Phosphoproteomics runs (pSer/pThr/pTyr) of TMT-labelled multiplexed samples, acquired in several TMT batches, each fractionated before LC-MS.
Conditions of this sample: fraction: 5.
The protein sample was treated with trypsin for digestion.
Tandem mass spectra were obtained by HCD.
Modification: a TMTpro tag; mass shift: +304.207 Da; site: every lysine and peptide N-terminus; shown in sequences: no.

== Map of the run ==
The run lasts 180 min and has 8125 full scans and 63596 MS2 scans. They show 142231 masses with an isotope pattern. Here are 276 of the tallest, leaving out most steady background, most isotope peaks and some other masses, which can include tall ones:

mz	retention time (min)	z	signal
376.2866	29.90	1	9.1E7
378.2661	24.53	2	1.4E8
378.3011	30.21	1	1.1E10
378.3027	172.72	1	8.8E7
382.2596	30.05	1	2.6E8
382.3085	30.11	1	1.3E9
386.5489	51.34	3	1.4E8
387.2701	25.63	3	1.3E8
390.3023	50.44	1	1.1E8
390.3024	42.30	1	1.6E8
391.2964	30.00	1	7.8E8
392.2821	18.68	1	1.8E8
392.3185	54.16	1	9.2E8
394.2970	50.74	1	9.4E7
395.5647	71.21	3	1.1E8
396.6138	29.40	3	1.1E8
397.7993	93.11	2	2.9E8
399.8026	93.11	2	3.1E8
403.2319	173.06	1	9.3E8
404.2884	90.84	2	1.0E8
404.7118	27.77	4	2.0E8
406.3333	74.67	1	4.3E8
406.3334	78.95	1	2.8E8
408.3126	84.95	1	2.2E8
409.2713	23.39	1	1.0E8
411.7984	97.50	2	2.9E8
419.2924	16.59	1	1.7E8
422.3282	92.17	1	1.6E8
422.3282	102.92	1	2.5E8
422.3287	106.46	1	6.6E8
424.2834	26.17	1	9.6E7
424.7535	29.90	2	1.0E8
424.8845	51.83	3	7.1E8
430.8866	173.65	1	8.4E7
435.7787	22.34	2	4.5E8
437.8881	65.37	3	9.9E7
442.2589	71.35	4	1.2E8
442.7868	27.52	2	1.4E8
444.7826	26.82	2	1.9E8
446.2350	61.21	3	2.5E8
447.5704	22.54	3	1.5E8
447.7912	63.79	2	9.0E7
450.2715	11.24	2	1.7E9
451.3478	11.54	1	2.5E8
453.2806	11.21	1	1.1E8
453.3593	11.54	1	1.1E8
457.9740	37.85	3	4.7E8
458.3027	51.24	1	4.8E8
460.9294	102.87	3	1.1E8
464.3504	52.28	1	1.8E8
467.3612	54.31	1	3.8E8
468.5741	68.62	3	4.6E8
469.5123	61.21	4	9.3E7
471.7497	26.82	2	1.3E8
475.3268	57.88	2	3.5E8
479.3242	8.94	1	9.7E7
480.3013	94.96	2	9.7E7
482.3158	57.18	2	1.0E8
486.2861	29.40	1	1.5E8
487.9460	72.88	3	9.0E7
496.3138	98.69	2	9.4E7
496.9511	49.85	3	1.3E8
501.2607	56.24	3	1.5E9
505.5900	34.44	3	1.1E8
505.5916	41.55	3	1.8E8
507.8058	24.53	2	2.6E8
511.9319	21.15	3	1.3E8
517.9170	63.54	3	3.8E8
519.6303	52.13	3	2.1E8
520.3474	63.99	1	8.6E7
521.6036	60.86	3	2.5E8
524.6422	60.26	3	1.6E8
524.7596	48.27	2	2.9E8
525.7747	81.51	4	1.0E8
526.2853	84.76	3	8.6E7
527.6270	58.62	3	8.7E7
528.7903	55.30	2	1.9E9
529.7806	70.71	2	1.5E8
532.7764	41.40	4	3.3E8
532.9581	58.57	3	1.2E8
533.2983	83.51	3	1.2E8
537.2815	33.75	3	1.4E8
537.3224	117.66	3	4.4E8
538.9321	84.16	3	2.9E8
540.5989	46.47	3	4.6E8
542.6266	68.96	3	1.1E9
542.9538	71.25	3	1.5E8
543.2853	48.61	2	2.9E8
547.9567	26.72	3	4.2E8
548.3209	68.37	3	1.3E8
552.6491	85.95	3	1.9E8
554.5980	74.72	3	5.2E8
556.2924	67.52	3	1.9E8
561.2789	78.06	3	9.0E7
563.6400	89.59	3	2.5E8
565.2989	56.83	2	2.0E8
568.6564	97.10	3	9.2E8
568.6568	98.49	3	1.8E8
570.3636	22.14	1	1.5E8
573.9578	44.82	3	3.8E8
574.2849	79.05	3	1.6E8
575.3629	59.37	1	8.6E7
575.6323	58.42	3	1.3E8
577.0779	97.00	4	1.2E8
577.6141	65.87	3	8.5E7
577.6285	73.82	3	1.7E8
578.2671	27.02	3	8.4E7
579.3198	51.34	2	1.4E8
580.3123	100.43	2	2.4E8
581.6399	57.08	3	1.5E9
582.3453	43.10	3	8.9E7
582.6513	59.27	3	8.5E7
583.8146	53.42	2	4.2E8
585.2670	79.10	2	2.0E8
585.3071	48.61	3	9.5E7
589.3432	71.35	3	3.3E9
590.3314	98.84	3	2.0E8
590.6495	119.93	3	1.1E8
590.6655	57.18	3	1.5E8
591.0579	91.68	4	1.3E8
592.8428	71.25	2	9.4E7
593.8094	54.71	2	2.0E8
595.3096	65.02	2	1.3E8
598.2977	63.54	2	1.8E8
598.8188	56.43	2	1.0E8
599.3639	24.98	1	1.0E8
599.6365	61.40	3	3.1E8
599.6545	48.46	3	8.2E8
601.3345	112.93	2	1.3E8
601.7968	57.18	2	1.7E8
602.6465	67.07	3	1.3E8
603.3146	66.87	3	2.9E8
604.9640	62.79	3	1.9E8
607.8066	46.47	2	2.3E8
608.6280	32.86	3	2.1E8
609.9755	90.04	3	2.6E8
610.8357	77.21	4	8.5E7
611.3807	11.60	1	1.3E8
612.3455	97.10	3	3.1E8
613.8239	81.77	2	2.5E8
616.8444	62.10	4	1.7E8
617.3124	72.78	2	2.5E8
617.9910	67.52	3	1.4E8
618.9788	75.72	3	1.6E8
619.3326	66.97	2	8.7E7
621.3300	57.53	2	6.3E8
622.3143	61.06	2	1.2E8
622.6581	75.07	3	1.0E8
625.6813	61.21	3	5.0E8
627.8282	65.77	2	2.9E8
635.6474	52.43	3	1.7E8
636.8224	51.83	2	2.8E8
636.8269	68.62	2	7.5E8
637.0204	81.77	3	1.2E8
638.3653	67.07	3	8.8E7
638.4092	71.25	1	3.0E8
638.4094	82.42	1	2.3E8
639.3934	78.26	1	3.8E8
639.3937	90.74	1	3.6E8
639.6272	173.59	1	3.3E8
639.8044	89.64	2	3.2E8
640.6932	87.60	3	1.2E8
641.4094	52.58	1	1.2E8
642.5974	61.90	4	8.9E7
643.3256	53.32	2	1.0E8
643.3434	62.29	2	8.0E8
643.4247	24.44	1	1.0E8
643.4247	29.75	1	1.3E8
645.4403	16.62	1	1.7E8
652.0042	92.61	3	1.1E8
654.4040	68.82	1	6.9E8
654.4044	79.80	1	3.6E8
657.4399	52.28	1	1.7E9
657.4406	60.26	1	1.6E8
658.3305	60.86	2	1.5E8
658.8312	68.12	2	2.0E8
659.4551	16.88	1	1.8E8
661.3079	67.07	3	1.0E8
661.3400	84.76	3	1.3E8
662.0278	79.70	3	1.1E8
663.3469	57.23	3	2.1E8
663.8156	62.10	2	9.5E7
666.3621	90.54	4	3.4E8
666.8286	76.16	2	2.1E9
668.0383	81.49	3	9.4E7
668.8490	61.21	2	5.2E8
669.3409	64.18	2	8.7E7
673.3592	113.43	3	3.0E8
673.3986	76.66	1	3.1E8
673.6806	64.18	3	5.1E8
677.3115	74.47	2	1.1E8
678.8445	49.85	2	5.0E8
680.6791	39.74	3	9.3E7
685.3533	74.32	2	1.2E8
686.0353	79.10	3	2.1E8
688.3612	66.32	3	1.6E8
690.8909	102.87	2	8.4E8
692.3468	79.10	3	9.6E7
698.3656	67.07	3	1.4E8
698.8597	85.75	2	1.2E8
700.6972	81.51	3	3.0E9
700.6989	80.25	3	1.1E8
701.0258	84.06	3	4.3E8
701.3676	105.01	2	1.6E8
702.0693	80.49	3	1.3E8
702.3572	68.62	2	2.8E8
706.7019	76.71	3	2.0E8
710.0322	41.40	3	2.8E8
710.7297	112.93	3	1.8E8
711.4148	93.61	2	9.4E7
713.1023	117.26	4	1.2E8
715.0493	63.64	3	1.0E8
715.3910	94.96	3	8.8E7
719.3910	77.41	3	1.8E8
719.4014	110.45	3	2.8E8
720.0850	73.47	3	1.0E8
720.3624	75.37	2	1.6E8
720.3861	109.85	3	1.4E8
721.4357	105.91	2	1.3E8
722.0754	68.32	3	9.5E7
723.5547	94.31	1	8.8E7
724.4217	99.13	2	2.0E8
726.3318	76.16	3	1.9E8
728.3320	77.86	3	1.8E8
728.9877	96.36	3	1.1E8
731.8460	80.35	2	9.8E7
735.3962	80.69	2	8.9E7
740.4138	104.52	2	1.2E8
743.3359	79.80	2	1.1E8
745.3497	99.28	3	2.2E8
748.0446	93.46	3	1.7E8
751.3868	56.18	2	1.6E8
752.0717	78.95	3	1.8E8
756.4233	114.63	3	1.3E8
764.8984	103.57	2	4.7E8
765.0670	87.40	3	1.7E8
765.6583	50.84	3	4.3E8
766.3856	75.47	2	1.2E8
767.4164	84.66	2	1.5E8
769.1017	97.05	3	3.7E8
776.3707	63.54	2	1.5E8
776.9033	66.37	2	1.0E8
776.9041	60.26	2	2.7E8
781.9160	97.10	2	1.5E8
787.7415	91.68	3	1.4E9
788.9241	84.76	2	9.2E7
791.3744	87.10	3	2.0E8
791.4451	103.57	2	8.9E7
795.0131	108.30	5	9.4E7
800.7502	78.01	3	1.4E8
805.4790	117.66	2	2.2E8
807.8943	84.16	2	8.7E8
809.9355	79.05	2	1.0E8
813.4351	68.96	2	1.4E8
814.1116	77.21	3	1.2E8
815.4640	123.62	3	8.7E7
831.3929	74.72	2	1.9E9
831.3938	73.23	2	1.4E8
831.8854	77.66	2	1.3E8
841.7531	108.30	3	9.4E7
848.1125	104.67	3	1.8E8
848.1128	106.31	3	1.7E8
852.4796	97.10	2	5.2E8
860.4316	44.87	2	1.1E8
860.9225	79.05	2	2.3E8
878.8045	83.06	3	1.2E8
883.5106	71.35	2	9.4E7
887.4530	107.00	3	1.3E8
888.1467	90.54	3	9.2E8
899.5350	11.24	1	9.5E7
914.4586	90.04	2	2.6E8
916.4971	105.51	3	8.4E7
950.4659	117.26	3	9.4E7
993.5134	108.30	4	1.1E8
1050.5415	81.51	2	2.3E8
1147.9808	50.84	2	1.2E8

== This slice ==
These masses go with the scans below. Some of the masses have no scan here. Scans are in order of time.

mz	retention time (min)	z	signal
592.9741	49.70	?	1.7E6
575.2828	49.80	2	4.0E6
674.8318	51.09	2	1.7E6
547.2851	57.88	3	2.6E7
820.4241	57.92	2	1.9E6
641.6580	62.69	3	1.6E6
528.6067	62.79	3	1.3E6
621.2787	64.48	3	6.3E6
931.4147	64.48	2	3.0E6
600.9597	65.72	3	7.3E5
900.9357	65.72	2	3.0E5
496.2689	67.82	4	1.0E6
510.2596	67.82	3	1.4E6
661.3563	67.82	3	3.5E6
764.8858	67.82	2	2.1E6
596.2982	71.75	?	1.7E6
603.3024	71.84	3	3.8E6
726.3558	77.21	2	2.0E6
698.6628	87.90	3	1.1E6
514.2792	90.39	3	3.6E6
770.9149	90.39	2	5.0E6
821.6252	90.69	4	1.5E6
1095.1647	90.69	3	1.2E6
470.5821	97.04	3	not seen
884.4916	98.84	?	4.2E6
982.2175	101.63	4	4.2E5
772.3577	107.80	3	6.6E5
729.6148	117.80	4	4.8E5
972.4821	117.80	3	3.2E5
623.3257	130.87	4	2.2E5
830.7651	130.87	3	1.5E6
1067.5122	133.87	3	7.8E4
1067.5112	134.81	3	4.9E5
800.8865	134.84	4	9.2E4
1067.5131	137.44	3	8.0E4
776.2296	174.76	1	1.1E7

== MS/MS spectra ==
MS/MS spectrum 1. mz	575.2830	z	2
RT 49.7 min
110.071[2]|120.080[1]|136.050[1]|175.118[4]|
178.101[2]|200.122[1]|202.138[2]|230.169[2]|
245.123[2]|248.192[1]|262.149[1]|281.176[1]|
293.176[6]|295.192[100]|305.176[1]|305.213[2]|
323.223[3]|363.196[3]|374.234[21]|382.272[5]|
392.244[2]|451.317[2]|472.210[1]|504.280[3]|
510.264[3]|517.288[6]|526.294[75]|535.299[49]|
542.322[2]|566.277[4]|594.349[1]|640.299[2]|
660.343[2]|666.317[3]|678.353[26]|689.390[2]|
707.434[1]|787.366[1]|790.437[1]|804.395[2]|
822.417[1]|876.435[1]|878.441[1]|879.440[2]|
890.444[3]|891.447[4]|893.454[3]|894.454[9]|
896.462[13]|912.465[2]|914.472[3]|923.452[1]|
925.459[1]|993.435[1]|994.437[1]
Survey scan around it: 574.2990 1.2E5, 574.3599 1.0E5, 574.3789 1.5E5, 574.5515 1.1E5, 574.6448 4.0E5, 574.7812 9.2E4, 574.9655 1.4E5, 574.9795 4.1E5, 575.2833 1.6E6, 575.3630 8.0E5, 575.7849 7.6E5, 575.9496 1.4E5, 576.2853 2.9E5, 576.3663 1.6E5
Peak identities:
120.08  imm. F
175.12  y_1
245.12  y_2-NH3
262.15  y_2
305.21  cleaved tag
363.20  y_3
472.21  b_1
510.26  y_4
526.29  prec-H3PO4²⁺
542.32  b_3-H3PO4
566.28  prec-H2O²⁺
640.30  b_3
660.34  y_6-H2O
678.35  y_6
689.39  b_4-H3PO4
787.37  b_4
790.44  b_5-H3PO4
Proposed sequence: S[+79.9663]PAFTSR [firm]

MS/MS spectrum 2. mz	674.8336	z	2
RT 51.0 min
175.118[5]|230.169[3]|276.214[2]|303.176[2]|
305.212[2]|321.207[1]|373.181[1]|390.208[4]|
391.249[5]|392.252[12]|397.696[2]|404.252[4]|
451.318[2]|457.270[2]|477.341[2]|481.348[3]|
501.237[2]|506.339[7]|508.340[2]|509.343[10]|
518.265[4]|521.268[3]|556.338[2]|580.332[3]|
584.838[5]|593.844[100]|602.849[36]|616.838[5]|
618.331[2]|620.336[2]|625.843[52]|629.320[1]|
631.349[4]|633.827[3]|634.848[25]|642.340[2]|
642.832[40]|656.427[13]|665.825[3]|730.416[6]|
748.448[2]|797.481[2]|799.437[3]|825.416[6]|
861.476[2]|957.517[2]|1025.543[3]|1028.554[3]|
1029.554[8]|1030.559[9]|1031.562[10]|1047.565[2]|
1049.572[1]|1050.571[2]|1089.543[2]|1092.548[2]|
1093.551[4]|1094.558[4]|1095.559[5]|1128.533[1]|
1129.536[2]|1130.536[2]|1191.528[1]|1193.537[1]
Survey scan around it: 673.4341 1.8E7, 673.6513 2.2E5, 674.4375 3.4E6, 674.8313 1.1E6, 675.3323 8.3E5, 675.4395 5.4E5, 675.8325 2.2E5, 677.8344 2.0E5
Peak identities:
175.12  y_1
303.18  y_2
305.21  cleaved tag
373.18  y_3-NH3
390.21  y_3
501.24  y_4-NH3
518.27  y_4
521.27  b_2-H3PO4
620.34  b_3-H3PO4
625.84  prec-H3PO4²⁺
631.35  y_5
642.83  prec-CH4SO²⁺
665.83  prec-H2O²⁺
730.42  y_6
799.44  y_7-H3PO4
861.48  b_5-H3PO4
Proposed sequence: M[+15.9949]S[+79.9663]VLQSQR [firm]

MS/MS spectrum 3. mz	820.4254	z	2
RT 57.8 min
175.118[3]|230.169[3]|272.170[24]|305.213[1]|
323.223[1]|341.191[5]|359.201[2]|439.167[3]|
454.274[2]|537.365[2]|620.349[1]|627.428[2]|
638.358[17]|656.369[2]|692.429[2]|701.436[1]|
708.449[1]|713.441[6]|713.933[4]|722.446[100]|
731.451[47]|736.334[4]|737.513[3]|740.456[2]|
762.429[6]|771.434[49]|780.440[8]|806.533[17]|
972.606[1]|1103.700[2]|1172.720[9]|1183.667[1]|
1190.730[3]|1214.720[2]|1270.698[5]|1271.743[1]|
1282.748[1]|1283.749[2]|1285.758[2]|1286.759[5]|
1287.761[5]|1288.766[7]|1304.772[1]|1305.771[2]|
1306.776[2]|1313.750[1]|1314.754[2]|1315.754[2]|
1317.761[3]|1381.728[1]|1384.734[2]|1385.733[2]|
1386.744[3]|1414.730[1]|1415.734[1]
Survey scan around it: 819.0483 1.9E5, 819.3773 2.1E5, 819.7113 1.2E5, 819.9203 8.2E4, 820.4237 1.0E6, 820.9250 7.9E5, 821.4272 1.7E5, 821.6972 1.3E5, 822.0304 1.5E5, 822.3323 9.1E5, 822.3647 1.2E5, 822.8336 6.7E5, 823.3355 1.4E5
Peak identities:
175.12  y_1
272.17  y_2
305.21  cleaved tag
341.19  y_3-H3PO4
439.17  y_3
454.27  y_4-H3PO4
638.36  y_6-H3PO4
736.33  y_6
737.51  b_1
771.43  prec-H3PO4²⁺
806.53  b_2-H3PO4
1103.70  b_5-H3PO4
1183.67  b_5-H2O
1270.70  b_6-H3PO4
Proposed sequence: KS[+79.9663]PSIS[+79.9663]PR [firm]

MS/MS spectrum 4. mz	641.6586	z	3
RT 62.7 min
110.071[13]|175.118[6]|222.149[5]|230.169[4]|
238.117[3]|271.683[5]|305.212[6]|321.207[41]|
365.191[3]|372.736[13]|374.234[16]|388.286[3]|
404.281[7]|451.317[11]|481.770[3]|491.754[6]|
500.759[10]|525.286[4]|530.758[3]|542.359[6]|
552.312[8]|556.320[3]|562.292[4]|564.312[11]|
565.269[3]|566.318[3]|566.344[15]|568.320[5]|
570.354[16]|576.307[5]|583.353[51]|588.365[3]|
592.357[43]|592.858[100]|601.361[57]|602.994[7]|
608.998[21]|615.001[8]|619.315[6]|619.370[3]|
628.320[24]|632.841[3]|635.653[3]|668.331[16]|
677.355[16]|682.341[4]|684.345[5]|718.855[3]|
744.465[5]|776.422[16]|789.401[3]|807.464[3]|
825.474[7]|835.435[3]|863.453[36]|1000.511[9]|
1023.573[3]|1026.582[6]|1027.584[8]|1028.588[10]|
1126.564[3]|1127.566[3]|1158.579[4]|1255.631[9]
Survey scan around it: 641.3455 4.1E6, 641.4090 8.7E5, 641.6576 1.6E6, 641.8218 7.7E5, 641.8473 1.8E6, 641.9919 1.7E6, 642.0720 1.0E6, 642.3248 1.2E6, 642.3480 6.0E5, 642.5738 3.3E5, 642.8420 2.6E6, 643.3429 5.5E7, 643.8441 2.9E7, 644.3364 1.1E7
Peak identities:
110.07  imm. H
175.12  y_1
305.21  cleaved tag
481.77  b_7-H3PO4²⁺
491.75  y_9-H2O²⁺
500.76  y_9²⁺
525.29  b_8-H3PO4²⁺
530.76  b_7²⁺
565.27  b_8-H2O²⁺
570.35  b_3-H3PO4
576.31  y_5
609.00  prec-H3PO4³⁺
619.32  y_12-H2O²⁺
628.32  y_12²⁺
635.65  prec-H2O³⁺
668.33  b_3
677.36  y_6
776.42  y_7
825.47  b_6-H3PO4
863.45  y_8
1000.51  y_9
1158.58  y_11
1255.63  y_12
Proposed sequence: S[+79.9663]PVPSAHSVTSINSR [firm]

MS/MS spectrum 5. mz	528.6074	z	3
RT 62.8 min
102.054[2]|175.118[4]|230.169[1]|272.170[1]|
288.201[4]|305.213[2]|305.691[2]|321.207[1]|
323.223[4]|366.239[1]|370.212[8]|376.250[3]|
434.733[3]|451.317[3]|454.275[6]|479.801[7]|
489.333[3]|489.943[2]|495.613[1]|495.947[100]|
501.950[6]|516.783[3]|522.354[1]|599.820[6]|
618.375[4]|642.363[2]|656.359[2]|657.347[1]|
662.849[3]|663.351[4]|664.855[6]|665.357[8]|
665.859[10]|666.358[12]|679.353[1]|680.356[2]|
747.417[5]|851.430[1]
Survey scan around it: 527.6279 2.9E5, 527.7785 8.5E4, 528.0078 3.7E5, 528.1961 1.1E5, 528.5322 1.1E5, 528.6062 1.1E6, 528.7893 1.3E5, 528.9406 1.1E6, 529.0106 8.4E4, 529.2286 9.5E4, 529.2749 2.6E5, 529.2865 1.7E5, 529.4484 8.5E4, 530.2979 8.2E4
Peak identities:
102.05  imm. E
175.12  y_1
288.20  y_2
305.21  cleaved tag
305.69  y_5-H3PO4²⁺
370.21  y_6-H3PO4²⁺
376.25  b_1
434.73  y_7-H3PO4²⁺
454.28  y_4-H3PO4
489.33  b_2
495.95  prec-H3PO4³⁺
516.78  b_6²⁺
599.82  b_8-H3PO4²⁺
618.38  b_3
656.36  b_9-H3PO4²⁺
747.42  b_4
Proposed sequence: ALEEERPS[+79.9663]LR [firm]

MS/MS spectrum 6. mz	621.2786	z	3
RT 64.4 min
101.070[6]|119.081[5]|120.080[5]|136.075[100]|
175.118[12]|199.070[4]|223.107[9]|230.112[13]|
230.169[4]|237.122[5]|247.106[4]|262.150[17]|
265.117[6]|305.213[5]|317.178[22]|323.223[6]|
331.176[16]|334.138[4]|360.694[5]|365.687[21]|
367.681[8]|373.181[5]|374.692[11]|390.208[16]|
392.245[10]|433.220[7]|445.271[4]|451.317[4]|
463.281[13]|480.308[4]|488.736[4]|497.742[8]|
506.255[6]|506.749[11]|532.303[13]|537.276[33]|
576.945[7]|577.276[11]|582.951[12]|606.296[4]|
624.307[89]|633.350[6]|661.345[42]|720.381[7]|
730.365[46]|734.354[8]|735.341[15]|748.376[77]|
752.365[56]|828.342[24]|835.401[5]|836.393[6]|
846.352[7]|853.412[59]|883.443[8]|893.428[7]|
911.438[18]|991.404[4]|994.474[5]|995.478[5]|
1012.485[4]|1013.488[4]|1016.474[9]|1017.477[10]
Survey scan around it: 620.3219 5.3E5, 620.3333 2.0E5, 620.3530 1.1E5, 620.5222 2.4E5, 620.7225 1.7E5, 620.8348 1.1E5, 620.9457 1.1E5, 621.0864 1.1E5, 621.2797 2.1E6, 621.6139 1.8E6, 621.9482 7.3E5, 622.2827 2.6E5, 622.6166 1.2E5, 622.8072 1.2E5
Peak identities:
101.07  imm. Q
120.08  imm. F
136.08  imm. Y
175.12  y_1
230.11  internal TQ
237.12  internal YT-CO
247.11  internal YT-H2O
262.15  y_2
265.12  internal YT
305.21  cleaved tag
367.68  y_6-H2O²⁺
373.18  y_3-NH3
390.21  y_3
392.25  b_1
445.27  b_2-H2O
463.28  b_2
532.30  b_3-H3PO4
537.28  y_4
606.30  y_5-H2O
624.31  y_5
661.35  b_4-H3PO4
734.35  y_6-H2O
735.34  y_6-NH3
748.38  b_5-H3PO4
752.37  y_6
828.34  b_5-H2O
835.40  y_7-H2O
836.39  y_7-NH3
846.35  b_5
853.41  y_7
911.44  b_6-H3PO4
991.40  b_6-H2O
1012.49  b_7-H3PO4
1013.49  b_7-H3PO4 M+1
1016.47  y_8
1017.48  y_8 M+1
Proposed sequence: SAS[+79.9663]ESYTQSFQSR [firm]

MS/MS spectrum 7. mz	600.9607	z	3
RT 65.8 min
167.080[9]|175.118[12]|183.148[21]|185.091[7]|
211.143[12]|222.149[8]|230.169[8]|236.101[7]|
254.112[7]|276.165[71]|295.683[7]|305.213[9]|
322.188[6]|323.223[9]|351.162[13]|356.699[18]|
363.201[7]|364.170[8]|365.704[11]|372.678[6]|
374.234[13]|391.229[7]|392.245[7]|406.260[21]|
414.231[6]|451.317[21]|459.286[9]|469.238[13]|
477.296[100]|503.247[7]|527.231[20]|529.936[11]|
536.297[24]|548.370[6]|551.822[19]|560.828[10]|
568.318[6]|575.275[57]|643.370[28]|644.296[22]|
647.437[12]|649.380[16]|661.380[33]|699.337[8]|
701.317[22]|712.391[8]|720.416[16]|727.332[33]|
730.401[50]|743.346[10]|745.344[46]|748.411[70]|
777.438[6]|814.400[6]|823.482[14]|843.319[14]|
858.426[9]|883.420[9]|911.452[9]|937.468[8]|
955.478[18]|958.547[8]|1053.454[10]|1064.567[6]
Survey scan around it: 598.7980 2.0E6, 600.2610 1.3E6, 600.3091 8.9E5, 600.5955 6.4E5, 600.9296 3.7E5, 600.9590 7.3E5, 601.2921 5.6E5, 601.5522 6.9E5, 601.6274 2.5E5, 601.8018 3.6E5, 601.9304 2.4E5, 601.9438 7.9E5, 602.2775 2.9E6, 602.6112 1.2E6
Peak identities:
167.08  internal PS-H2O
175.12  y_1
183.15  internal PL-CO
185.09  internal PS
211.14  internal PL
276.17  y_2
305.21  cleaved tag
406.26  b_1
459.29  b_2-H2O
477.30  b_2
527.23  y_9²⁺
575.28  y_5
643.37  b_4-H2O
644.30  y_6-H3PO4
661.38  b_4
720.42  a_5
730.40  b_5-H2O
745.34  y_7-H3PO4
748.41  b_5
843.32  y_7
858.43  y_8-H3PO4
955.48  y_9-H3PO4
958.55  b_7
1053.45  y_9
Proposed sequence: TAPSSPLTS[+79.9663]PSDTR [firm]

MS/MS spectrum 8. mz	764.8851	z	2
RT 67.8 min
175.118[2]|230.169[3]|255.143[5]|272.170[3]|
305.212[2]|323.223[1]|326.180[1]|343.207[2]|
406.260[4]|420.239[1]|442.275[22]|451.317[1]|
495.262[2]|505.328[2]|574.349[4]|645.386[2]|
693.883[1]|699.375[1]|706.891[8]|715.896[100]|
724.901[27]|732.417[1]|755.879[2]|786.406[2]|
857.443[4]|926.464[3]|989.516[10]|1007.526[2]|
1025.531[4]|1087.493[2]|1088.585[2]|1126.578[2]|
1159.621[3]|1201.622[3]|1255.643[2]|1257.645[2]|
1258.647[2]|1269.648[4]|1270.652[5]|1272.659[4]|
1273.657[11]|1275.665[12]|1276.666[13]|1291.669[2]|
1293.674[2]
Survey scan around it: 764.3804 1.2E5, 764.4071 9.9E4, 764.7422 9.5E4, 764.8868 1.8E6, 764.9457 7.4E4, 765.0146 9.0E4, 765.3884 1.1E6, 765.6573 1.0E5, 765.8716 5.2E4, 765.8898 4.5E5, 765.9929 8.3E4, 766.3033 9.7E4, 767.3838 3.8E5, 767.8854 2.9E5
Peak identities:
175.12  y_1
255.14  y_2-NH3
272.17  y_2
305.21  cleaved tag
326.18  y_3-NH3
343.21  y_3
406.26  b_1
442.28  y_4
505.33  b_2
574.35  b_3-H3PO4
645.39  b_4-H3PO4
699.38  y_7
715.90  prec-H3PO4²⁺
732.42  b_5-H3PO4
755.88  prec-H2O²⁺
786.41  y_8
857.44  y_9
926.46  y_10-H3PO4
989.52  b_8-H3PO4
1025.53  y_11-H3PO4
1087.49  b_8
1088.59  b_9-H3PO4
1159.62  b_10-H3PO4
Proposed sequence: TVS[+79.9663]ASAADVAPR [firm]

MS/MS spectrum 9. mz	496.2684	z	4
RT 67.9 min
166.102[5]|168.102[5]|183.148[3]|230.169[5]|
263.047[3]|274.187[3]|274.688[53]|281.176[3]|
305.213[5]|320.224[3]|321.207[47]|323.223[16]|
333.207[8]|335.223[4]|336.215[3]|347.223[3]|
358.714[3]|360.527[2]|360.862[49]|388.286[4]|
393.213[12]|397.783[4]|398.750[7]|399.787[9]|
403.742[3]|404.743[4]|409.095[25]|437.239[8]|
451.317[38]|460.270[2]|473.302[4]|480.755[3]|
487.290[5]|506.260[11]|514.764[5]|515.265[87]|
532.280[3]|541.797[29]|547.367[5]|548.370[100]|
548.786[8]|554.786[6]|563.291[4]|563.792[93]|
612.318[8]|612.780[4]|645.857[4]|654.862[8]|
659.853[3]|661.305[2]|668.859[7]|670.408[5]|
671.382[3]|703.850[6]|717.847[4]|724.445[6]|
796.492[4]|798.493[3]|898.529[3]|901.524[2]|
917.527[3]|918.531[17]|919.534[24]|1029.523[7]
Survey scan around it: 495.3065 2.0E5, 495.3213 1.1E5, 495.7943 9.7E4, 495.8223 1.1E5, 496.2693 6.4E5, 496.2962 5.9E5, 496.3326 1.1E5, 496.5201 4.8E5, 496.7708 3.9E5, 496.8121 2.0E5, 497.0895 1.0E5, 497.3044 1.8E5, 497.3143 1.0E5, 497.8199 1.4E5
Peak identities:
274.69  y_2²⁺
305.21  cleaved tag
437.24  b_5²⁺
451.32  y_1
480.76  b_6²⁺
515.27  b_7-H3PO4²⁺
548.37  y_2
563.79  b_8-H3PO4²⁺
612.32  b_9-H3PO4²⁺
612.78  b_8²⁺
661.31  b_9²⁺
668.86  b_10-H3PO4²⁺
717.85  b_10²⁺
1029.52  b_7-H3PO4
Proposed sequence: GREPESS[+79.9663]PPLPK [good]; else GREPES[+79.9663]SPPLPK [speculative]
These differ only in where the modification sits.

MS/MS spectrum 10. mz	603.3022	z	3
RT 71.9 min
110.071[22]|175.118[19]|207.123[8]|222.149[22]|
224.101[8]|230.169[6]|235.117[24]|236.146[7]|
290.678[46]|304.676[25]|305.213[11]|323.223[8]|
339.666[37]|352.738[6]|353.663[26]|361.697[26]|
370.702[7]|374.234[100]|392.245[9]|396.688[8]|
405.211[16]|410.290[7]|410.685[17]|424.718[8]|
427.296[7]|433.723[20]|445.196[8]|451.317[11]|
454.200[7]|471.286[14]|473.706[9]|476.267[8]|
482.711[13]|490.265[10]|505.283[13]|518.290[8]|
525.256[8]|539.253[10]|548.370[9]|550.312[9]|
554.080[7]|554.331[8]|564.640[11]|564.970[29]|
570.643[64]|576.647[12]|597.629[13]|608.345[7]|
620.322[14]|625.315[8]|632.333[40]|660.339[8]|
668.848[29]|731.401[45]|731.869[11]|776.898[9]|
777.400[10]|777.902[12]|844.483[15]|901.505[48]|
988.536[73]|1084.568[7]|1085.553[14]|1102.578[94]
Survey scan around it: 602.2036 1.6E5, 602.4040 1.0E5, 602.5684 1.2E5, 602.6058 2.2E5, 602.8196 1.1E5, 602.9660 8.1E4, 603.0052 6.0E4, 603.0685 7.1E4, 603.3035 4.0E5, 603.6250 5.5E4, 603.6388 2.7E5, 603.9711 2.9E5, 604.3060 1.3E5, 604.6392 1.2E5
Peak identities:
110.07  imm. H
175.12  y_1
207.12  internal PH-CO
235.12  internal PH
304.68  b_3-H3PO4²⁺
305.21  cleaved tag
353.66  b_3²⁺
361.70  b_4-H3PO4²⁺
405.21  y_3
410.69  b_4²⁺
433.72  b_6-H3PO4²⁺
445.20  b_5-H2O²⁺
454.20  b_5²⁺
471.29  b_2-H3PO4
473.71  b_6-H2O²⁺
482.71  b_6²⁺
490.27  b_7-H3PO4²⁺
518.29  y_4
539.25  b_7²⁺
570.64  prec-H3PO4³⁺
597.63  prec-NH3³⁺
608.35  b_3-H3PO4
620.32  y_11²⁺
632.33  y_5
660.34  y_12-NH3²⁺
668.85  y_12²⁺
731.40  y_6
844.48  y_7
901.51  y_8
988.54  y_9
1084.57  y_10-H2O
1085.55  y_10-NH3
1102.58  y_10
Proposed sequence: S[+79.9663]PHNSGLVNLTER [firm]

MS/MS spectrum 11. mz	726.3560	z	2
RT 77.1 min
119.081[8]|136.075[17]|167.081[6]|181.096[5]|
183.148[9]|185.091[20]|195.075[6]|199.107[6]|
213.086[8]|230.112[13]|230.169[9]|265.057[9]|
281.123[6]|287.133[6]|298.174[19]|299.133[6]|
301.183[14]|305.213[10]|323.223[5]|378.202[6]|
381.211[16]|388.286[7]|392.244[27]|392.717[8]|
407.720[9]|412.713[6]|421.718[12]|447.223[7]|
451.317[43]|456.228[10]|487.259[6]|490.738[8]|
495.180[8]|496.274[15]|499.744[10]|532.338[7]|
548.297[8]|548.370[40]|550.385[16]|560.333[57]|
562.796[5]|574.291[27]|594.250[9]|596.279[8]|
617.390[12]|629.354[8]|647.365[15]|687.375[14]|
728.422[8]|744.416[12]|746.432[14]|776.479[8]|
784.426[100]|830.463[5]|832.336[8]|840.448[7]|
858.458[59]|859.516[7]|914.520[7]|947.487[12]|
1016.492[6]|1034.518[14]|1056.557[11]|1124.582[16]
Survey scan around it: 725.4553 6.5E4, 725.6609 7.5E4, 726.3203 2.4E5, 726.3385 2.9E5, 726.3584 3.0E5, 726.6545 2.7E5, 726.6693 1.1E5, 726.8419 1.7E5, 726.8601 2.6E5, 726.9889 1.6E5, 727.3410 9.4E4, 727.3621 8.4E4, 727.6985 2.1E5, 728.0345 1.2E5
Peak identities:
185.09  y_2-H3PO4
265.06  y_2-H2O
281.12  internal PSN-H2O
298.17  y_3-H3PO4
299.13  internal PSN
305.21  cleaved tag
392.24  b_1
496.27  y_5-H3PO4
532.34  a_3
560.33  b_3
594.25  y_5
744.42  b_5
830.46  a_6
840.45  b_6-H2O
858.46  b_6
1056.56  b_8
Proposed sequence: SPAPSNPTLS[+79.9663]P [good]

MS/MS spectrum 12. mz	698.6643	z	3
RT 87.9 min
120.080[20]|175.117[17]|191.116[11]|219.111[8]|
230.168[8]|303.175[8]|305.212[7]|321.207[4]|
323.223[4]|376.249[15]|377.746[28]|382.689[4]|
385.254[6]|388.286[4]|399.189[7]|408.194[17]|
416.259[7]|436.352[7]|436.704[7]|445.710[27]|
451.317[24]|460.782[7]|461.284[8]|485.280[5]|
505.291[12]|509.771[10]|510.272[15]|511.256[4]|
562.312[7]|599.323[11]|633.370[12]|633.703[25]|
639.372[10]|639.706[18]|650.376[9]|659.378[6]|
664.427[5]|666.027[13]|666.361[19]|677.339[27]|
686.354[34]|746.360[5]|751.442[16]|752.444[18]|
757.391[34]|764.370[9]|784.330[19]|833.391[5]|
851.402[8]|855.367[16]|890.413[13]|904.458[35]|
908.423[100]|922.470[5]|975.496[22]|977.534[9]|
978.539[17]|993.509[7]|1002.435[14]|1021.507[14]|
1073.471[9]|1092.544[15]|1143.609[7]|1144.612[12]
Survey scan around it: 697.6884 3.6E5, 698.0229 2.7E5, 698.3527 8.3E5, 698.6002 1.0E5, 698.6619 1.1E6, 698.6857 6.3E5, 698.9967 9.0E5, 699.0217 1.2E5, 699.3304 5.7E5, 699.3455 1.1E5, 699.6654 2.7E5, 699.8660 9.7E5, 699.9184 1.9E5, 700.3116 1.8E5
Peak identities:
120.08  imm. F
175.12  y_1
191.12  internal AF-CO
219.11  internal AF
303.18  y_2
305.21  cleaved tag
376.25  b_1
416.26  y_3
485.28  y_4-H3PO4
505.29  b_2
562.31  b_3
599.32  y_5-H3PO4
677.34  b_4
686.35  y_6-H3PO4
746.36  b_5-H2O
757.39  y_7-H3PO4
764.37  b_5
784.33  y_6
833.39  b_6-H2O
851.40  b_6
855.37  y_7
890.41  b_7-H2O
904.46  y_8-H3PO4
908.42  b_7
975.50  y_9-H3PO4
993.51  a_8
1002.44  y_8
1021.51  b_8
1073.47  y_9
1092.54  b_9
Proposed sequence: AEGDSSGLAFASNS[+79.9663]LQR [firm]

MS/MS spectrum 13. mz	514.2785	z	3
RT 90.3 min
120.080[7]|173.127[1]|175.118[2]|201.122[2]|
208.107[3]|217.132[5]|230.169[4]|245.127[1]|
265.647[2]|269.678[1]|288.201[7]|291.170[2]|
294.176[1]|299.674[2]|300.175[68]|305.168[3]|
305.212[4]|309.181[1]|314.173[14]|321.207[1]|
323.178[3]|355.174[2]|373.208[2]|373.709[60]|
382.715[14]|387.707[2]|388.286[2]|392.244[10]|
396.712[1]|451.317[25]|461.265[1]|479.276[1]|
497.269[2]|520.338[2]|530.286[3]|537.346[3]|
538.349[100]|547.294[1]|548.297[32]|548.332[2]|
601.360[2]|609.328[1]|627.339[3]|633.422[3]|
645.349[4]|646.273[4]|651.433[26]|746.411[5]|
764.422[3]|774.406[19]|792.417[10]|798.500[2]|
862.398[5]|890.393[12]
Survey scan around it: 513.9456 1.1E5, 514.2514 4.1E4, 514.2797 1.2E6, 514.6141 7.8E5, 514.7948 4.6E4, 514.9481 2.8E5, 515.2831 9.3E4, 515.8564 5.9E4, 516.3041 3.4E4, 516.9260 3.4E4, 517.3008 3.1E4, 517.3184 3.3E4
Peak identities:
120.08  imm. F
173.13  internal LS-CO
201.12  internal LS
217.13  internal PF-CO
245.13  internal PF
269.68  y_2²⁺
305.21  cleaved tag
392.24  b_1
451.32  y_1
461.27  b_2-H2O
479.28  b_2
520.34  y_2-H2O
538.35  y_2
548.30  b_3-H3PO4
633.42  y_3-H2O
645.35  b_4-H3PO4
646.27  b_3
651.43  y_3
792.42  b_5-H3PO4
798.50  y_4
862.40  a_5
890.39  b_5
Proposed sequence: SSS[+79.9663]PFLSK [good]

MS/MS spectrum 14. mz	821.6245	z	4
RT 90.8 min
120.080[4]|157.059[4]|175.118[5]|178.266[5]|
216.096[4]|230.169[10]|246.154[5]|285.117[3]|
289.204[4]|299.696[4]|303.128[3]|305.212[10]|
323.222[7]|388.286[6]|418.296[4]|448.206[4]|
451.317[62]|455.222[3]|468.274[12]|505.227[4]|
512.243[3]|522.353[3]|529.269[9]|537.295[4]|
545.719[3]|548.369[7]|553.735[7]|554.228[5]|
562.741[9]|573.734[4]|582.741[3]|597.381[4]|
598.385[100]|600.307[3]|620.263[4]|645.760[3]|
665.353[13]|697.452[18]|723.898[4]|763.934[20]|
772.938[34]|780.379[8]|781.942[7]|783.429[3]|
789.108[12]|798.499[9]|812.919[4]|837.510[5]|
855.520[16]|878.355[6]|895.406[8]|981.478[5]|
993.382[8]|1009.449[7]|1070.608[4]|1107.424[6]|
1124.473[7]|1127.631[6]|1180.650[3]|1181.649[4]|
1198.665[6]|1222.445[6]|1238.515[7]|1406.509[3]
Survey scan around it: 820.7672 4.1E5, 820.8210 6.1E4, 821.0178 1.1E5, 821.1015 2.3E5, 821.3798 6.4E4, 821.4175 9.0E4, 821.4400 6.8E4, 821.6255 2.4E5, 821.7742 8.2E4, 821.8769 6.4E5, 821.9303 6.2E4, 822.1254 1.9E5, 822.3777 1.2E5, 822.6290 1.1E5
Peak identities:
120.08  imm. F
216.10  internal SQ
299.70  y_2²⁺
303.13  internal SSGA
305.21  cleaved tag
451.32  y_1
468.27  b_1
537.30  b_2-H3PO4
598.39  y_2
665.35  b_3-H3PO4
697.45  y_3
780.38  b_4-H3PO4
798.50  y_4
837.51  y_5-H2O
855.52  y_5
878.36  b_4
895.41  b_5-H3PO4
993.38  b_5
1009.45  b_6-H3PO4
1070.61  y_7
1107.42  b_6
1124.47  b_7-H3PO4
1127.63  y_8
1180.65  y_9-H2O
1181.65  y_9-NH3
1198.67  y_9
1222.45  b_7
1238.52  b_9-H3PO4
1406.51  b_10-NH3
Proposed sequence: YS[+79.9663]QDDNDGGSSSSGASSVAGSQGTVFK [firm]

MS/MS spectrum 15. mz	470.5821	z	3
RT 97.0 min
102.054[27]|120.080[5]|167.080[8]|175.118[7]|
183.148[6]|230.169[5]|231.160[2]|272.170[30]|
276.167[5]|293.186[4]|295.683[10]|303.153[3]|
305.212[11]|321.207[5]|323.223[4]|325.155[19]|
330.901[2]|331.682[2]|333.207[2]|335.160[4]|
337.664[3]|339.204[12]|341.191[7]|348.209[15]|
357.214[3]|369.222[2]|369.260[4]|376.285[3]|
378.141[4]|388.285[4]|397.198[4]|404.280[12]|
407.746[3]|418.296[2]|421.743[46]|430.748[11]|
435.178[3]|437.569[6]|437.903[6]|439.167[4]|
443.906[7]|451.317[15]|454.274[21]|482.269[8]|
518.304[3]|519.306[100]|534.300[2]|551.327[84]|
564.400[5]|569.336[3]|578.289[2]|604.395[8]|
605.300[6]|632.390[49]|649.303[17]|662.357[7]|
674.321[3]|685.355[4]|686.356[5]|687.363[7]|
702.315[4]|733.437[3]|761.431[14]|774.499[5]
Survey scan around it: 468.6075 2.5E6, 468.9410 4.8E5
Peak identities:
102.05  imm. E
175.12  y_1
272.17  y_2
276.17  y_5-H3PO4²⁺
305.21  cleaved tag
325.16  y_5²⁺
341.19  y_3-H3PO4
376.29  a_1
378.14  internal PIS[+79.9663]
404.28  b_1
439.17  y_3
454.27  y_4-H3PO4
519.31  b_2
551.33  y_5-H3PO4
604.40  a_3
632.39  b_3
649.30  y_5
733.44  a_4
761.43  b_4
Proposed sequence: VDLEPIS[+79.9663]PR [firm]

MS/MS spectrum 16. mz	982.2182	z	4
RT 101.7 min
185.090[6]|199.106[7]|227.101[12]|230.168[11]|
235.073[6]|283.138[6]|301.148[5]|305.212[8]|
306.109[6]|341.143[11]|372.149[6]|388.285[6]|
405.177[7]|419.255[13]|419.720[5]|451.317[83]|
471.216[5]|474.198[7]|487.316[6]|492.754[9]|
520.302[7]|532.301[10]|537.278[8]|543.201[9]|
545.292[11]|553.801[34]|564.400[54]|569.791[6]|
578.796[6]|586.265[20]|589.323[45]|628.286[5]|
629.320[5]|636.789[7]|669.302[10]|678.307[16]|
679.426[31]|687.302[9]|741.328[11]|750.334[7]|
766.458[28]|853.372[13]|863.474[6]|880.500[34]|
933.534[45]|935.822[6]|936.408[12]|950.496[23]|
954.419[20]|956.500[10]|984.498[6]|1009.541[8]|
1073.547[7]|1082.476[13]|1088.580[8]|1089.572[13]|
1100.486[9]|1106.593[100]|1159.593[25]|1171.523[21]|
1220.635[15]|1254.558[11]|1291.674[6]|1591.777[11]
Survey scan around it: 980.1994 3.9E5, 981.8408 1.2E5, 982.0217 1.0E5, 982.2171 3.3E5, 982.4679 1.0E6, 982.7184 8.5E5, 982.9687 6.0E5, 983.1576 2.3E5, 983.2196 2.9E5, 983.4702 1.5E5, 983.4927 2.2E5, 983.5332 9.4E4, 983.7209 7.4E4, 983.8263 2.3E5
Peak identities:
185.09  internal PS
199.11  internal PE-CO
227.10  internal PE
235.07  internal M[+15.9949]S
283.14  internal ANP
301.15  internal TQA
305.21  cleaved tag
306.11  internal M[+15.9949]SA
341.14  internal NPE
372.15  internal GENA
405.18  internal ASVM[+15.9949]
419.26  b_1
451.32  y_1
520.30  b_2
543.20  internal PENSD
545.29  y_7-NH3²⁺
553.80  y_7²⁺
564.40  y_2
589.32  b_3-H3PO4
679.43  y_3
687.30  b_3
766.46  y_4
853.37  b_5-H2O
863.47  y_5-NH3
880.50  y_5
954.42  b_6-H2O
1009.54  y_6
1073.55  b_8-H3PO4
1082.48  b_7-H2O
1088.58  y_7-H2O
1089.57  y_7-NH3
1100.49  b_7
1106.59  y_7
1171.52  b_8
1220.64  y_8
1254.56  b_9-H2O
1291.67  y_9
1591.78  y_12
Proposed sequence: NTS[+79.9663]PSTQATTSGVGASVM[+15.9949]SAVGENANPENSDLK [good]

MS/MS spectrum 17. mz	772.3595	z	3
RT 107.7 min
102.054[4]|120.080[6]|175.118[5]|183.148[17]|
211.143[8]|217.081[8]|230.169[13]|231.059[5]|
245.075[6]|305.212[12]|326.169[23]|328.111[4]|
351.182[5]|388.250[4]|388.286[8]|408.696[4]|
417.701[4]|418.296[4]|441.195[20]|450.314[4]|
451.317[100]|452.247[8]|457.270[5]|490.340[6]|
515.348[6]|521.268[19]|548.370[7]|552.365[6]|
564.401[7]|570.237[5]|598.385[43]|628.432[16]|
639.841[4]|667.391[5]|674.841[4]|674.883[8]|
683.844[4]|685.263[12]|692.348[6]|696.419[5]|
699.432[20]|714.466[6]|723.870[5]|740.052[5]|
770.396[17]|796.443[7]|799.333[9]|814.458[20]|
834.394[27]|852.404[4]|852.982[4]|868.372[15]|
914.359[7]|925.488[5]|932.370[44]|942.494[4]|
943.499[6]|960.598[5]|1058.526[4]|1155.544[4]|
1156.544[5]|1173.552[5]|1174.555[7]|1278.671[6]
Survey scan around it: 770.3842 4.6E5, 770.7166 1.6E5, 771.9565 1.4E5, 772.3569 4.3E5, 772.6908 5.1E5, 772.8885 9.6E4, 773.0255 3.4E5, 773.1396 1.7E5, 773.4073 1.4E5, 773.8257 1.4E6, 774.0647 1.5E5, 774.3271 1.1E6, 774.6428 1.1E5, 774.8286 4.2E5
Peak identities:
102.05  imm. E
120.08  imm. F
183.15  internal PL-CO
211.14  internal PL
217.08  internal TD
231.06  internal DD
245.08  internal DE
305.21  cleaved tag
326.17  internal DPL
441.20  internal DPLD
451.32  y_1
452.25  b_1
521.27  b_2-H3PO4
570.24  internal PLDDE
598.39  y_2
685.26  internal PLDDED
692.35  y_9²⁺
699.43  y_3
796.44  y_4-H2O
799.33  b_4-H2O
814.46  y_4
834.39  b_5-H3PO4
868.37  b_5-CH4SO
914.36  b_5-H2O
925.49  y_5-H2O
932.37  b_5
943.50  y_5
1058.53  y_6
1155.54  y_7-H2O
1156.54  y_7-H2O M+1
1173.55  y_7
1174.56  y_7 M+1
Proposed sequence: M[+15.9949]S[+79.9663]PTDPLDDEDTFK [firm]

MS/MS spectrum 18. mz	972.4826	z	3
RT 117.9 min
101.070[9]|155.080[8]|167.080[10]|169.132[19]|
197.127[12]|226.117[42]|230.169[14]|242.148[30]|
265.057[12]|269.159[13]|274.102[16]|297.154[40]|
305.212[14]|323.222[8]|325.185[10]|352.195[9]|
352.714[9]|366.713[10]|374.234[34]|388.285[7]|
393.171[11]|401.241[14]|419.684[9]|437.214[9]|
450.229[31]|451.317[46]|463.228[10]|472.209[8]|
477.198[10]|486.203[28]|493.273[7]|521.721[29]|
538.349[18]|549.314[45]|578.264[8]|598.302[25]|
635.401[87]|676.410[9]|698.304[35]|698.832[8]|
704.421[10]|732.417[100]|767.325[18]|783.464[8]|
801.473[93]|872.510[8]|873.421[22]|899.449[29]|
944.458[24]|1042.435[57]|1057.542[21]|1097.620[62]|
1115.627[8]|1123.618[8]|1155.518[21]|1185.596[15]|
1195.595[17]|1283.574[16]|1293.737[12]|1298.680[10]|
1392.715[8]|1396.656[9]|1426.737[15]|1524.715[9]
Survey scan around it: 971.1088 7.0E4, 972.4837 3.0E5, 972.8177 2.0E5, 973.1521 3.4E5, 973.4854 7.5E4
Peak identities:
101.07  imm. Q
155.08  internal PG
169.13  internal PV-CO
197.13  internal PV
226.12  internal QP
242.15  internal LQ
265.06  internal PS[+79.9663]
274.10  internal SAD
297.15  internal PGAA
305.21  cleaved tag
325.19  internal QPV
352.71  y_4-H3PO4²⁺
401.24  y_5-H3PO4²⁺
450.23  y_5²⁺
451.32  y_1
472.21  b_1
493.27  internal PVPGAA
538.35  y_2
549.31  y_9-H3PO4²⁺
598.30  y_9²⁺
635.40  y_3
698.30  b_3
704.42  y_4-H3PO4
767.33  b_4-H2O
801.47  y_5-H3PO4
872.51  y_6-H3PO4
873.42  b_6-H3PO4
899.45  y_5
944.46  b_7-H3PO4
1042.44  b_7
1057.54  b_8-H3PO4
1097.62  y_9-H3PO4
1155.52  b_8
1185.60  b_9-H3PO4
1195.60  y_9
1283.57  b_9
1293.74  y_11-H3PO4
1298.68  b_10-H3PO4
1396.66  b_10
1426.74  b_11-H3PO4
1524.72  b_11
Proposed sequence: S[+79.9663]PESADALQLQPVPGAAPS[+79.9663]PSK [firm]

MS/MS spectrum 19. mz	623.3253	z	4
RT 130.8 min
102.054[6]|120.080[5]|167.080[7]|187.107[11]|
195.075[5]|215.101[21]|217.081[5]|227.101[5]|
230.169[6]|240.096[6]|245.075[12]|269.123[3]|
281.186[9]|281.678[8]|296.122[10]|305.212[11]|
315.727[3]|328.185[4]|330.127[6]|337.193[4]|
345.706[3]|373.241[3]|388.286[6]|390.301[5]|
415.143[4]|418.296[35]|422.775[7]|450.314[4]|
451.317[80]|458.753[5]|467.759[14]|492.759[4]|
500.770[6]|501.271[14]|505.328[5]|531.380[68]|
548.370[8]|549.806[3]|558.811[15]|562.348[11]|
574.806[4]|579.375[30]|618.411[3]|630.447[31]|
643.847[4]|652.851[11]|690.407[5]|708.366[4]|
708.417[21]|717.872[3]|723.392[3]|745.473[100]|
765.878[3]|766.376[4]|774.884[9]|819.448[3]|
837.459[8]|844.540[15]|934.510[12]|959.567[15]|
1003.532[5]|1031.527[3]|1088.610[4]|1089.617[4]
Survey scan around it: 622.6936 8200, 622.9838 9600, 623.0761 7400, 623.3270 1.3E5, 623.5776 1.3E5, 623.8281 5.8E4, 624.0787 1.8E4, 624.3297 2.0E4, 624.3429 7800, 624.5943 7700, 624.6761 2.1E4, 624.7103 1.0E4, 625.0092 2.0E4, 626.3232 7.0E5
Peak identities:
102.05  imm. E
187.11  internal VD-CO
215.10  internal VD
217.08  internal ES
227.10  internal PE
245.08  internal DE
281.68  y_2-NH3²⁺
305.21  cleaved tag
328.19  internal LVD
330.13  internal DVD
345.71  y_3-H2O²⁺
390.30  a_1
418.30  b_1
451.32  y_1
458.75  y_5-H2O²⁺
467.76  y_5²⁺
531.38  b_2
558.81  y_7-H3PO4²⁺
562.35  y_2-NH3
579.38  y_2
630.45  b_3
652.85  y_9-H3PO4²⁺
690.41  y_3-H2O
708.42  y_3
745.47  b_4
774.88  y_11-H3PO4²⁺
819.45  y_4-H2O
837.46  y_4
844.54  b_5
934.51  y_5
959.57  b_6
1003.53  y_6-H3PO4
1088.61  b_7
1089.62  b_7 M+1
Proposed sequence: LLVDVDESTLS[+79.9663]PEEQK [good]

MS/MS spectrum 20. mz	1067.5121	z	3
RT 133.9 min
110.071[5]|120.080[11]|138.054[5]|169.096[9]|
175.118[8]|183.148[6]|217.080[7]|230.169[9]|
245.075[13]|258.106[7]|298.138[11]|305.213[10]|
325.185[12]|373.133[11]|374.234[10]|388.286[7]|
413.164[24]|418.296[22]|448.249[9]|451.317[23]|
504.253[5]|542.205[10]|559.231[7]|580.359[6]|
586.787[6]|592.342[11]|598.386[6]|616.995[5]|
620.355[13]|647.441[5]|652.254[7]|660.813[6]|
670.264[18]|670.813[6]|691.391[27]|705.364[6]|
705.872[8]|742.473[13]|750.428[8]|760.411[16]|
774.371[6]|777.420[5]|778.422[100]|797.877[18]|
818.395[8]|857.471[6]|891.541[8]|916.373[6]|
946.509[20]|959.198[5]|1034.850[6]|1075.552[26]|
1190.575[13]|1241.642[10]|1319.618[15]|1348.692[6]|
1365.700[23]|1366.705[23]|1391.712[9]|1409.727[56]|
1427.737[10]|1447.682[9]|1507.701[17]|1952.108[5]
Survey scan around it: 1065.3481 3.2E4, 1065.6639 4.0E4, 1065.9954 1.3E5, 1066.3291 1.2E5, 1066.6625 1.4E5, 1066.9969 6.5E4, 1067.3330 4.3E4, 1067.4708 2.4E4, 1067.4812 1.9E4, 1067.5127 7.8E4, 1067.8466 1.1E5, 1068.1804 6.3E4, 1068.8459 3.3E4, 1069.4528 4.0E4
Peak identities:
120.08  imm. F
169.10  internal PA
175.12  y_1
217.08  internal ED-CO
245.08  internal ED
258.11  internal EQ
298.14  internal PAE
305.21  cleaved tag
325.19  internal PLN
373.13  internal DEQ
413.16  internal PAED
418.30  b_1
448.25  y_4
542.21  internal PAEDE
592.34  internal PAPLNV
620.36  b_3
670.26  internal PAEDEQ
691.39  b_4
705.36  y_14-H3PO4²⁺
705.87  y_14-H3PO4²⁺ M+1
750.43  a_5
760.41  b_5-H2O
778.42  b_5
818.40  y_8-H3PO4
857.47  b_6-H2O
916.37  y_8
946.51  b_7
1034.85  prec-H3PO4³⁺
1075.55  b_8
1190.58  b_9
1241.64  y_12-H3PO4
1319.62  b_10
1409.73  y_14-H3PO4
1447.68  b_11
1507.70  y_14
Proposed sequence: LSDASPAEDEQFVPAPLNVAETS[+79.9663]SSVR [tentative]; else LSDASPAEDEQFVPAPLNVAET[+79.9663]SSSVR [speculative]
These differ only in where the modification sits.

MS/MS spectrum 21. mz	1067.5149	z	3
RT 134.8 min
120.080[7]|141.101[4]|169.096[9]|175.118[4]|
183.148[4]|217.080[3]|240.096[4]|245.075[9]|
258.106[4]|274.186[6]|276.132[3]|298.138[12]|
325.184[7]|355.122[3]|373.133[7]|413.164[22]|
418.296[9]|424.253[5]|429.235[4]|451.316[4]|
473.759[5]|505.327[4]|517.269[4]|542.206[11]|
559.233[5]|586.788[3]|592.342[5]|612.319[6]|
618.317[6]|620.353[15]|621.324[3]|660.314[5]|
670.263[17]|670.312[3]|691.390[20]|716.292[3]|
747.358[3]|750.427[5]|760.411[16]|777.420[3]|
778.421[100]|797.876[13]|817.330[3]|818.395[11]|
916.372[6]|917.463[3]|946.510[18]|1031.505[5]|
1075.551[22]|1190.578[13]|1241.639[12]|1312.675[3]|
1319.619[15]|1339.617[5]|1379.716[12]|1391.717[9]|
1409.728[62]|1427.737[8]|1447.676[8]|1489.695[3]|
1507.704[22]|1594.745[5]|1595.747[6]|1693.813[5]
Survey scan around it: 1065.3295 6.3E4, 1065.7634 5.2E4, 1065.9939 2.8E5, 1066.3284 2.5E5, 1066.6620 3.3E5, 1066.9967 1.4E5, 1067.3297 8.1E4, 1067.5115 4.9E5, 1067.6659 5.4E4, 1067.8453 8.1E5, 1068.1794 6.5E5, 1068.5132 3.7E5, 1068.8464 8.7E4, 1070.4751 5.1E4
Peak identities:
120.08  imm. F
141.10  internal PA-CO
169.10  internal PA
175.12  y_1
217.08  internal ED-CO
240.10  internal EQ-H2O
245.08  internal ED
258.11  internal EQ
274.19  y_2
276.13  internal QF
298.14  internal PAE
325.18  internal PLN
355.12  internal DEQ-H2O
373.13  internal DEQ
413.16  internal PAED
418.30  b_1
424.25  internal PLNV
505.33  b_2
517.27  y_5-H3PO4
542.21  internal PAEDE
592.34  internal PAPLNV
618.32  y_6-H3PO4
620.35  b_3
621.32  y_12-H3PO4²⁺
670.26  internal PAEDEQ
670.31  y_12²⁺
691.39  b_4
716.29  y_6
747.36  y_7-H3PO4
750.43  a_5
760.41  b_5-H2O
778.42  b_5
818.40  y_8-H3PO4
916.37  y_8
917.46  y_9-H3PO4
946.51  b_7
1031.51  y_10-H3PO4
1075.55  b_8
1190.58  b_9
1241.64  y_12-H3PO4
1312.68  y_13-H3PO4
1319.62  b_10
1339.62  y_12
1409.73  y_14-H3PO4
1447.68  b_11
1489.70  y_14-H2O
1507.70  y_14
1594.75  b_12
1595.75  b_12 M+1
1693.81  b_13
Proposed sequence: LSDASPAEDEQFVPAPLNVAETSSS[+79.9663]VR [tentative]; else LSDASPAEDEQFVPAPLNVAETS[+79.9663]SSVR [speculative]; else LSDASPAEDEQFVPAPLNVAETSS[+79.9663]SVR [speculative]
These differ only in where the modification sits.

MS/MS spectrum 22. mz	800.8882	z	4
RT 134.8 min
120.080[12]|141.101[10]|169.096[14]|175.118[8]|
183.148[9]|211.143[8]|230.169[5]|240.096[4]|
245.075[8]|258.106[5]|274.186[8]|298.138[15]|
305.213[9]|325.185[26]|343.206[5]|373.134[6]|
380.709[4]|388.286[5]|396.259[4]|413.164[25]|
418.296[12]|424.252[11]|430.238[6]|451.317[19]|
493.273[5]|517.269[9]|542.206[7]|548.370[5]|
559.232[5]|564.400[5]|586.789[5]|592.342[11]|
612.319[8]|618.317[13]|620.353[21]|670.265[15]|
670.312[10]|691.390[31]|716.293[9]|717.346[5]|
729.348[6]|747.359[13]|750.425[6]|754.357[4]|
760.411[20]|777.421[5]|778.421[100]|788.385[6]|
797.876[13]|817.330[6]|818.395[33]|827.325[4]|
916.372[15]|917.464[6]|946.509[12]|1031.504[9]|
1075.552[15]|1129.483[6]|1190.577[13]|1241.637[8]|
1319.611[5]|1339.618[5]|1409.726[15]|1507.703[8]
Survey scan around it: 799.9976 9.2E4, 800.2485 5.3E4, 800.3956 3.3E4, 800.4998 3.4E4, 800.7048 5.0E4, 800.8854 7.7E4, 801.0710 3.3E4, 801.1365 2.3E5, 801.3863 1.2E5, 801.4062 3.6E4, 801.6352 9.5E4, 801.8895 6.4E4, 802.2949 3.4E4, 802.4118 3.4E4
Peak identities:
120.08  imm. F
141.10  internal PA-CO
169.10  internal PA
175.12  y_1
183.15  internal PL-CO
211.14  internal PL
240.10  internal EQ-H2O
245.08  internal ED
258.11  internal EQ
274.19  y_2
298.14  internal PAE
305.21  cleaved tag
325.19  internal PLN
343.21  y_3-H3PO4
373.13  internal DEQ
413.16  internal PAED
418.30  b_1
424.25  internal PLNV
430.24  y_4-H3PO4
493.27  internal PAPLN
517.27  y_5-H3PO4
542.21  internal PAEDE
592.34  internal PAPLNV
618.32  y_6-H3PO4
620.35  b_3
670.27  internal PAEDEQ
670.31  y_12²⁺
691.39  b_4
716.29  y_6
747.36  y_7-H3PO4
750.43  a_5
754.36  y_14²⁺
760.41  b_5-H2O
778.42  b_5
818.40  y_8-H3PO4
827.33  y_7-H2O
916.37  y_8
917.46  y_9-H3PO4
946.51  b_7
1031.50  y_10-H3PO4
1075.55  b_8
1129.48  y_10
1190.58  b_9
1241.64  y_12-H3PO4
1319.61  b_10
1339.62  y_12
1409.73  y_14-H3PO4
1507.70  y_14
Proposed sequence: LSDASPAEDEQFVPAPLNVAETSSS[+79.9663]VR [good]; else LSDASPAEDEQFVPAPLNVAETSS[+79.9663]SVR [speculative]
These differ only in where the modification sits.

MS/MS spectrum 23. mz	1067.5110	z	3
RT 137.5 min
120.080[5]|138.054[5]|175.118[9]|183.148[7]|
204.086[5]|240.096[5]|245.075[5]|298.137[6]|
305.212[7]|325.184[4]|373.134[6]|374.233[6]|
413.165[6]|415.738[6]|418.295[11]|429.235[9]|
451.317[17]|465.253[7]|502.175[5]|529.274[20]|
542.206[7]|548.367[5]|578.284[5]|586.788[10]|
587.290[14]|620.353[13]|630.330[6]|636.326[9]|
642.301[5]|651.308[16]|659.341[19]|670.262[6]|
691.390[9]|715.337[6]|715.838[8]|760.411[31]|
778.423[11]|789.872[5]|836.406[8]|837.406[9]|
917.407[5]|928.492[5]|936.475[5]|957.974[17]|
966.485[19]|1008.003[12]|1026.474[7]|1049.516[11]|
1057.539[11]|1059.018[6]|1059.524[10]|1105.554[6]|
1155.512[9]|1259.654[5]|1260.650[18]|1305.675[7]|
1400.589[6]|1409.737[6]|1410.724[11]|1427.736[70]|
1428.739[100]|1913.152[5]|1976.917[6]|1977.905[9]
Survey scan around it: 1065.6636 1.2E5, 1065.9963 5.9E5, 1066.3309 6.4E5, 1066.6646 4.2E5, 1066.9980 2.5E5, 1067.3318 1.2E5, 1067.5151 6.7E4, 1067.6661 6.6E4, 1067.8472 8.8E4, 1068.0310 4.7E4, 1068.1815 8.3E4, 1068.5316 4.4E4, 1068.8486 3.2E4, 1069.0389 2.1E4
The same neutral mass as scan 22, at another charge, but 3 min later. A modification may sit on another residue here, which would move the fragments between the two sites. Shared peaks include that scan's b_1, b_3, b_4 and y_1.
Peak identities:
120.08  imm. F
175.12  y_1
298.14  internal PAE
305.21  cleaved tag
325.18  internal PLN
373.13  internal DEQ
413.17  internal PAED
418.30  b_1
502.18  internal EDEQ
542.21  internal PAEDE
620.35  b_3
630.33  y_12²⁺
636.33  y_6
670.26  internal PAEDEQ
691.39  b_4
760.41  b_5-H3PO4
836.41  y_8
928.49  b_7-H3PO4
1026.47  b_7
1049.52  y_10
1057.54  b_8-H3PO4
1155.51  b_8
1259.65  y_12
1409.74  y_14-H2O
1410.72  y_14-NH3
1427.74  y_14
1428.74  y_14 M+1
Proposed sequence: LSDAS[+79.9663]PAEDEQFVPAPLNVAETSSSVR [good]

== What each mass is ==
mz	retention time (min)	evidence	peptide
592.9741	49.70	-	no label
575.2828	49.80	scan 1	S[+79.9663]PAFTSR
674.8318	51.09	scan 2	M[+15.9949]S[+79.9663]VLQSQR
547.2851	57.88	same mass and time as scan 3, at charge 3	KS[+79.9663]PSIS[+79.9663]PR
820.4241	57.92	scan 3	KS[+79.9663]PSIS[+79.9663]PR
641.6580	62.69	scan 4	S[+79.9663]PVPSAHSVTSINSR
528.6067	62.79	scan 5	ALEEERPS[+79.9663]LR
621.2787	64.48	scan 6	SAS[+79.9663]ESYTQSFQSR
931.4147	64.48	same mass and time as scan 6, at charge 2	SAS[+79.9663]ESYTQSFQSR
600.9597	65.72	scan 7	TAPSSPLTS[+79.9663]PSDTR
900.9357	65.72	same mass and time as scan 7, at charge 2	TAPSSPLTS[+79.9663]PSDTR
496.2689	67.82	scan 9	GREPESS[+79.9663]PPLPK (site uncertain)
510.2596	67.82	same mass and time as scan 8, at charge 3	TVS[+79.9663]ASAADVAPR
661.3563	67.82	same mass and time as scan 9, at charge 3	GREPESS[+79.9663]PPLPK (site uncertain)
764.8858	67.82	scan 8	TVS[+79.9663]ASAADVAPR
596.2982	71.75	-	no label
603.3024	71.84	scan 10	S[+79.9663]PHNSGLVNLTER
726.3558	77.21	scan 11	SPAPSNPTLS[+79.9663]P
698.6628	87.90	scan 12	AEGDSSGLAFASNS[+79.9663]LQR
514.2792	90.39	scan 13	SSS[+79.9663]PFLSK
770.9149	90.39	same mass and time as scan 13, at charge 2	SSS[+79.9663]PFLSK
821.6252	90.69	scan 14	YS[+79.9663]QDDNDGGSSSSGASSVAGSQGTVFK
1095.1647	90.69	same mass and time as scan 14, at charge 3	YS[+79.9663]QDDNDGGSSSSGASSVAGSQGTVFK
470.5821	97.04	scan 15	VDLEPIS[+79.9663]PR
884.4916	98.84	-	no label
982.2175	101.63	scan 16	NTS[+79.9663]PSTQATTSGVGASVM[+15.9949]SAVGENANPENSDLK
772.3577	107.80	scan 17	M[+15.9949]S[+79.9663]PTDPLDDEDTFK
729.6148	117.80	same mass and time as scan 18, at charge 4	S[+79.9663]PESADALQLQPVPGAAPS[+79.9663]PSK
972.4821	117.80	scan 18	S[+79.9663]PESADALQLQPVPGAAPS[+79.9663]PSK
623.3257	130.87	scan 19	LLVDVDESTLS[+79.9663]PEEQK
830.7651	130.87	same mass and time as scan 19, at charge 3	LLVDVDESTLS[+79.9663]PEEQK
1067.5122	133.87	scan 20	LSDASPAEDEQFVPAPLNVAETS[+79.9663]SSVR (site uncertain)
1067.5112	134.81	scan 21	LSDASPAEDEQFVPAPLNVAETSSS[+79.9663]VR (site uncertain)
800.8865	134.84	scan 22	LSDASPAEDEQFVPAPLNVAETSSS[+79.9663]VR (site uncertain)
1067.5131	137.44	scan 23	LSDAS[+79.9663]PAEDEQFVPAPLNVAETSSSVR
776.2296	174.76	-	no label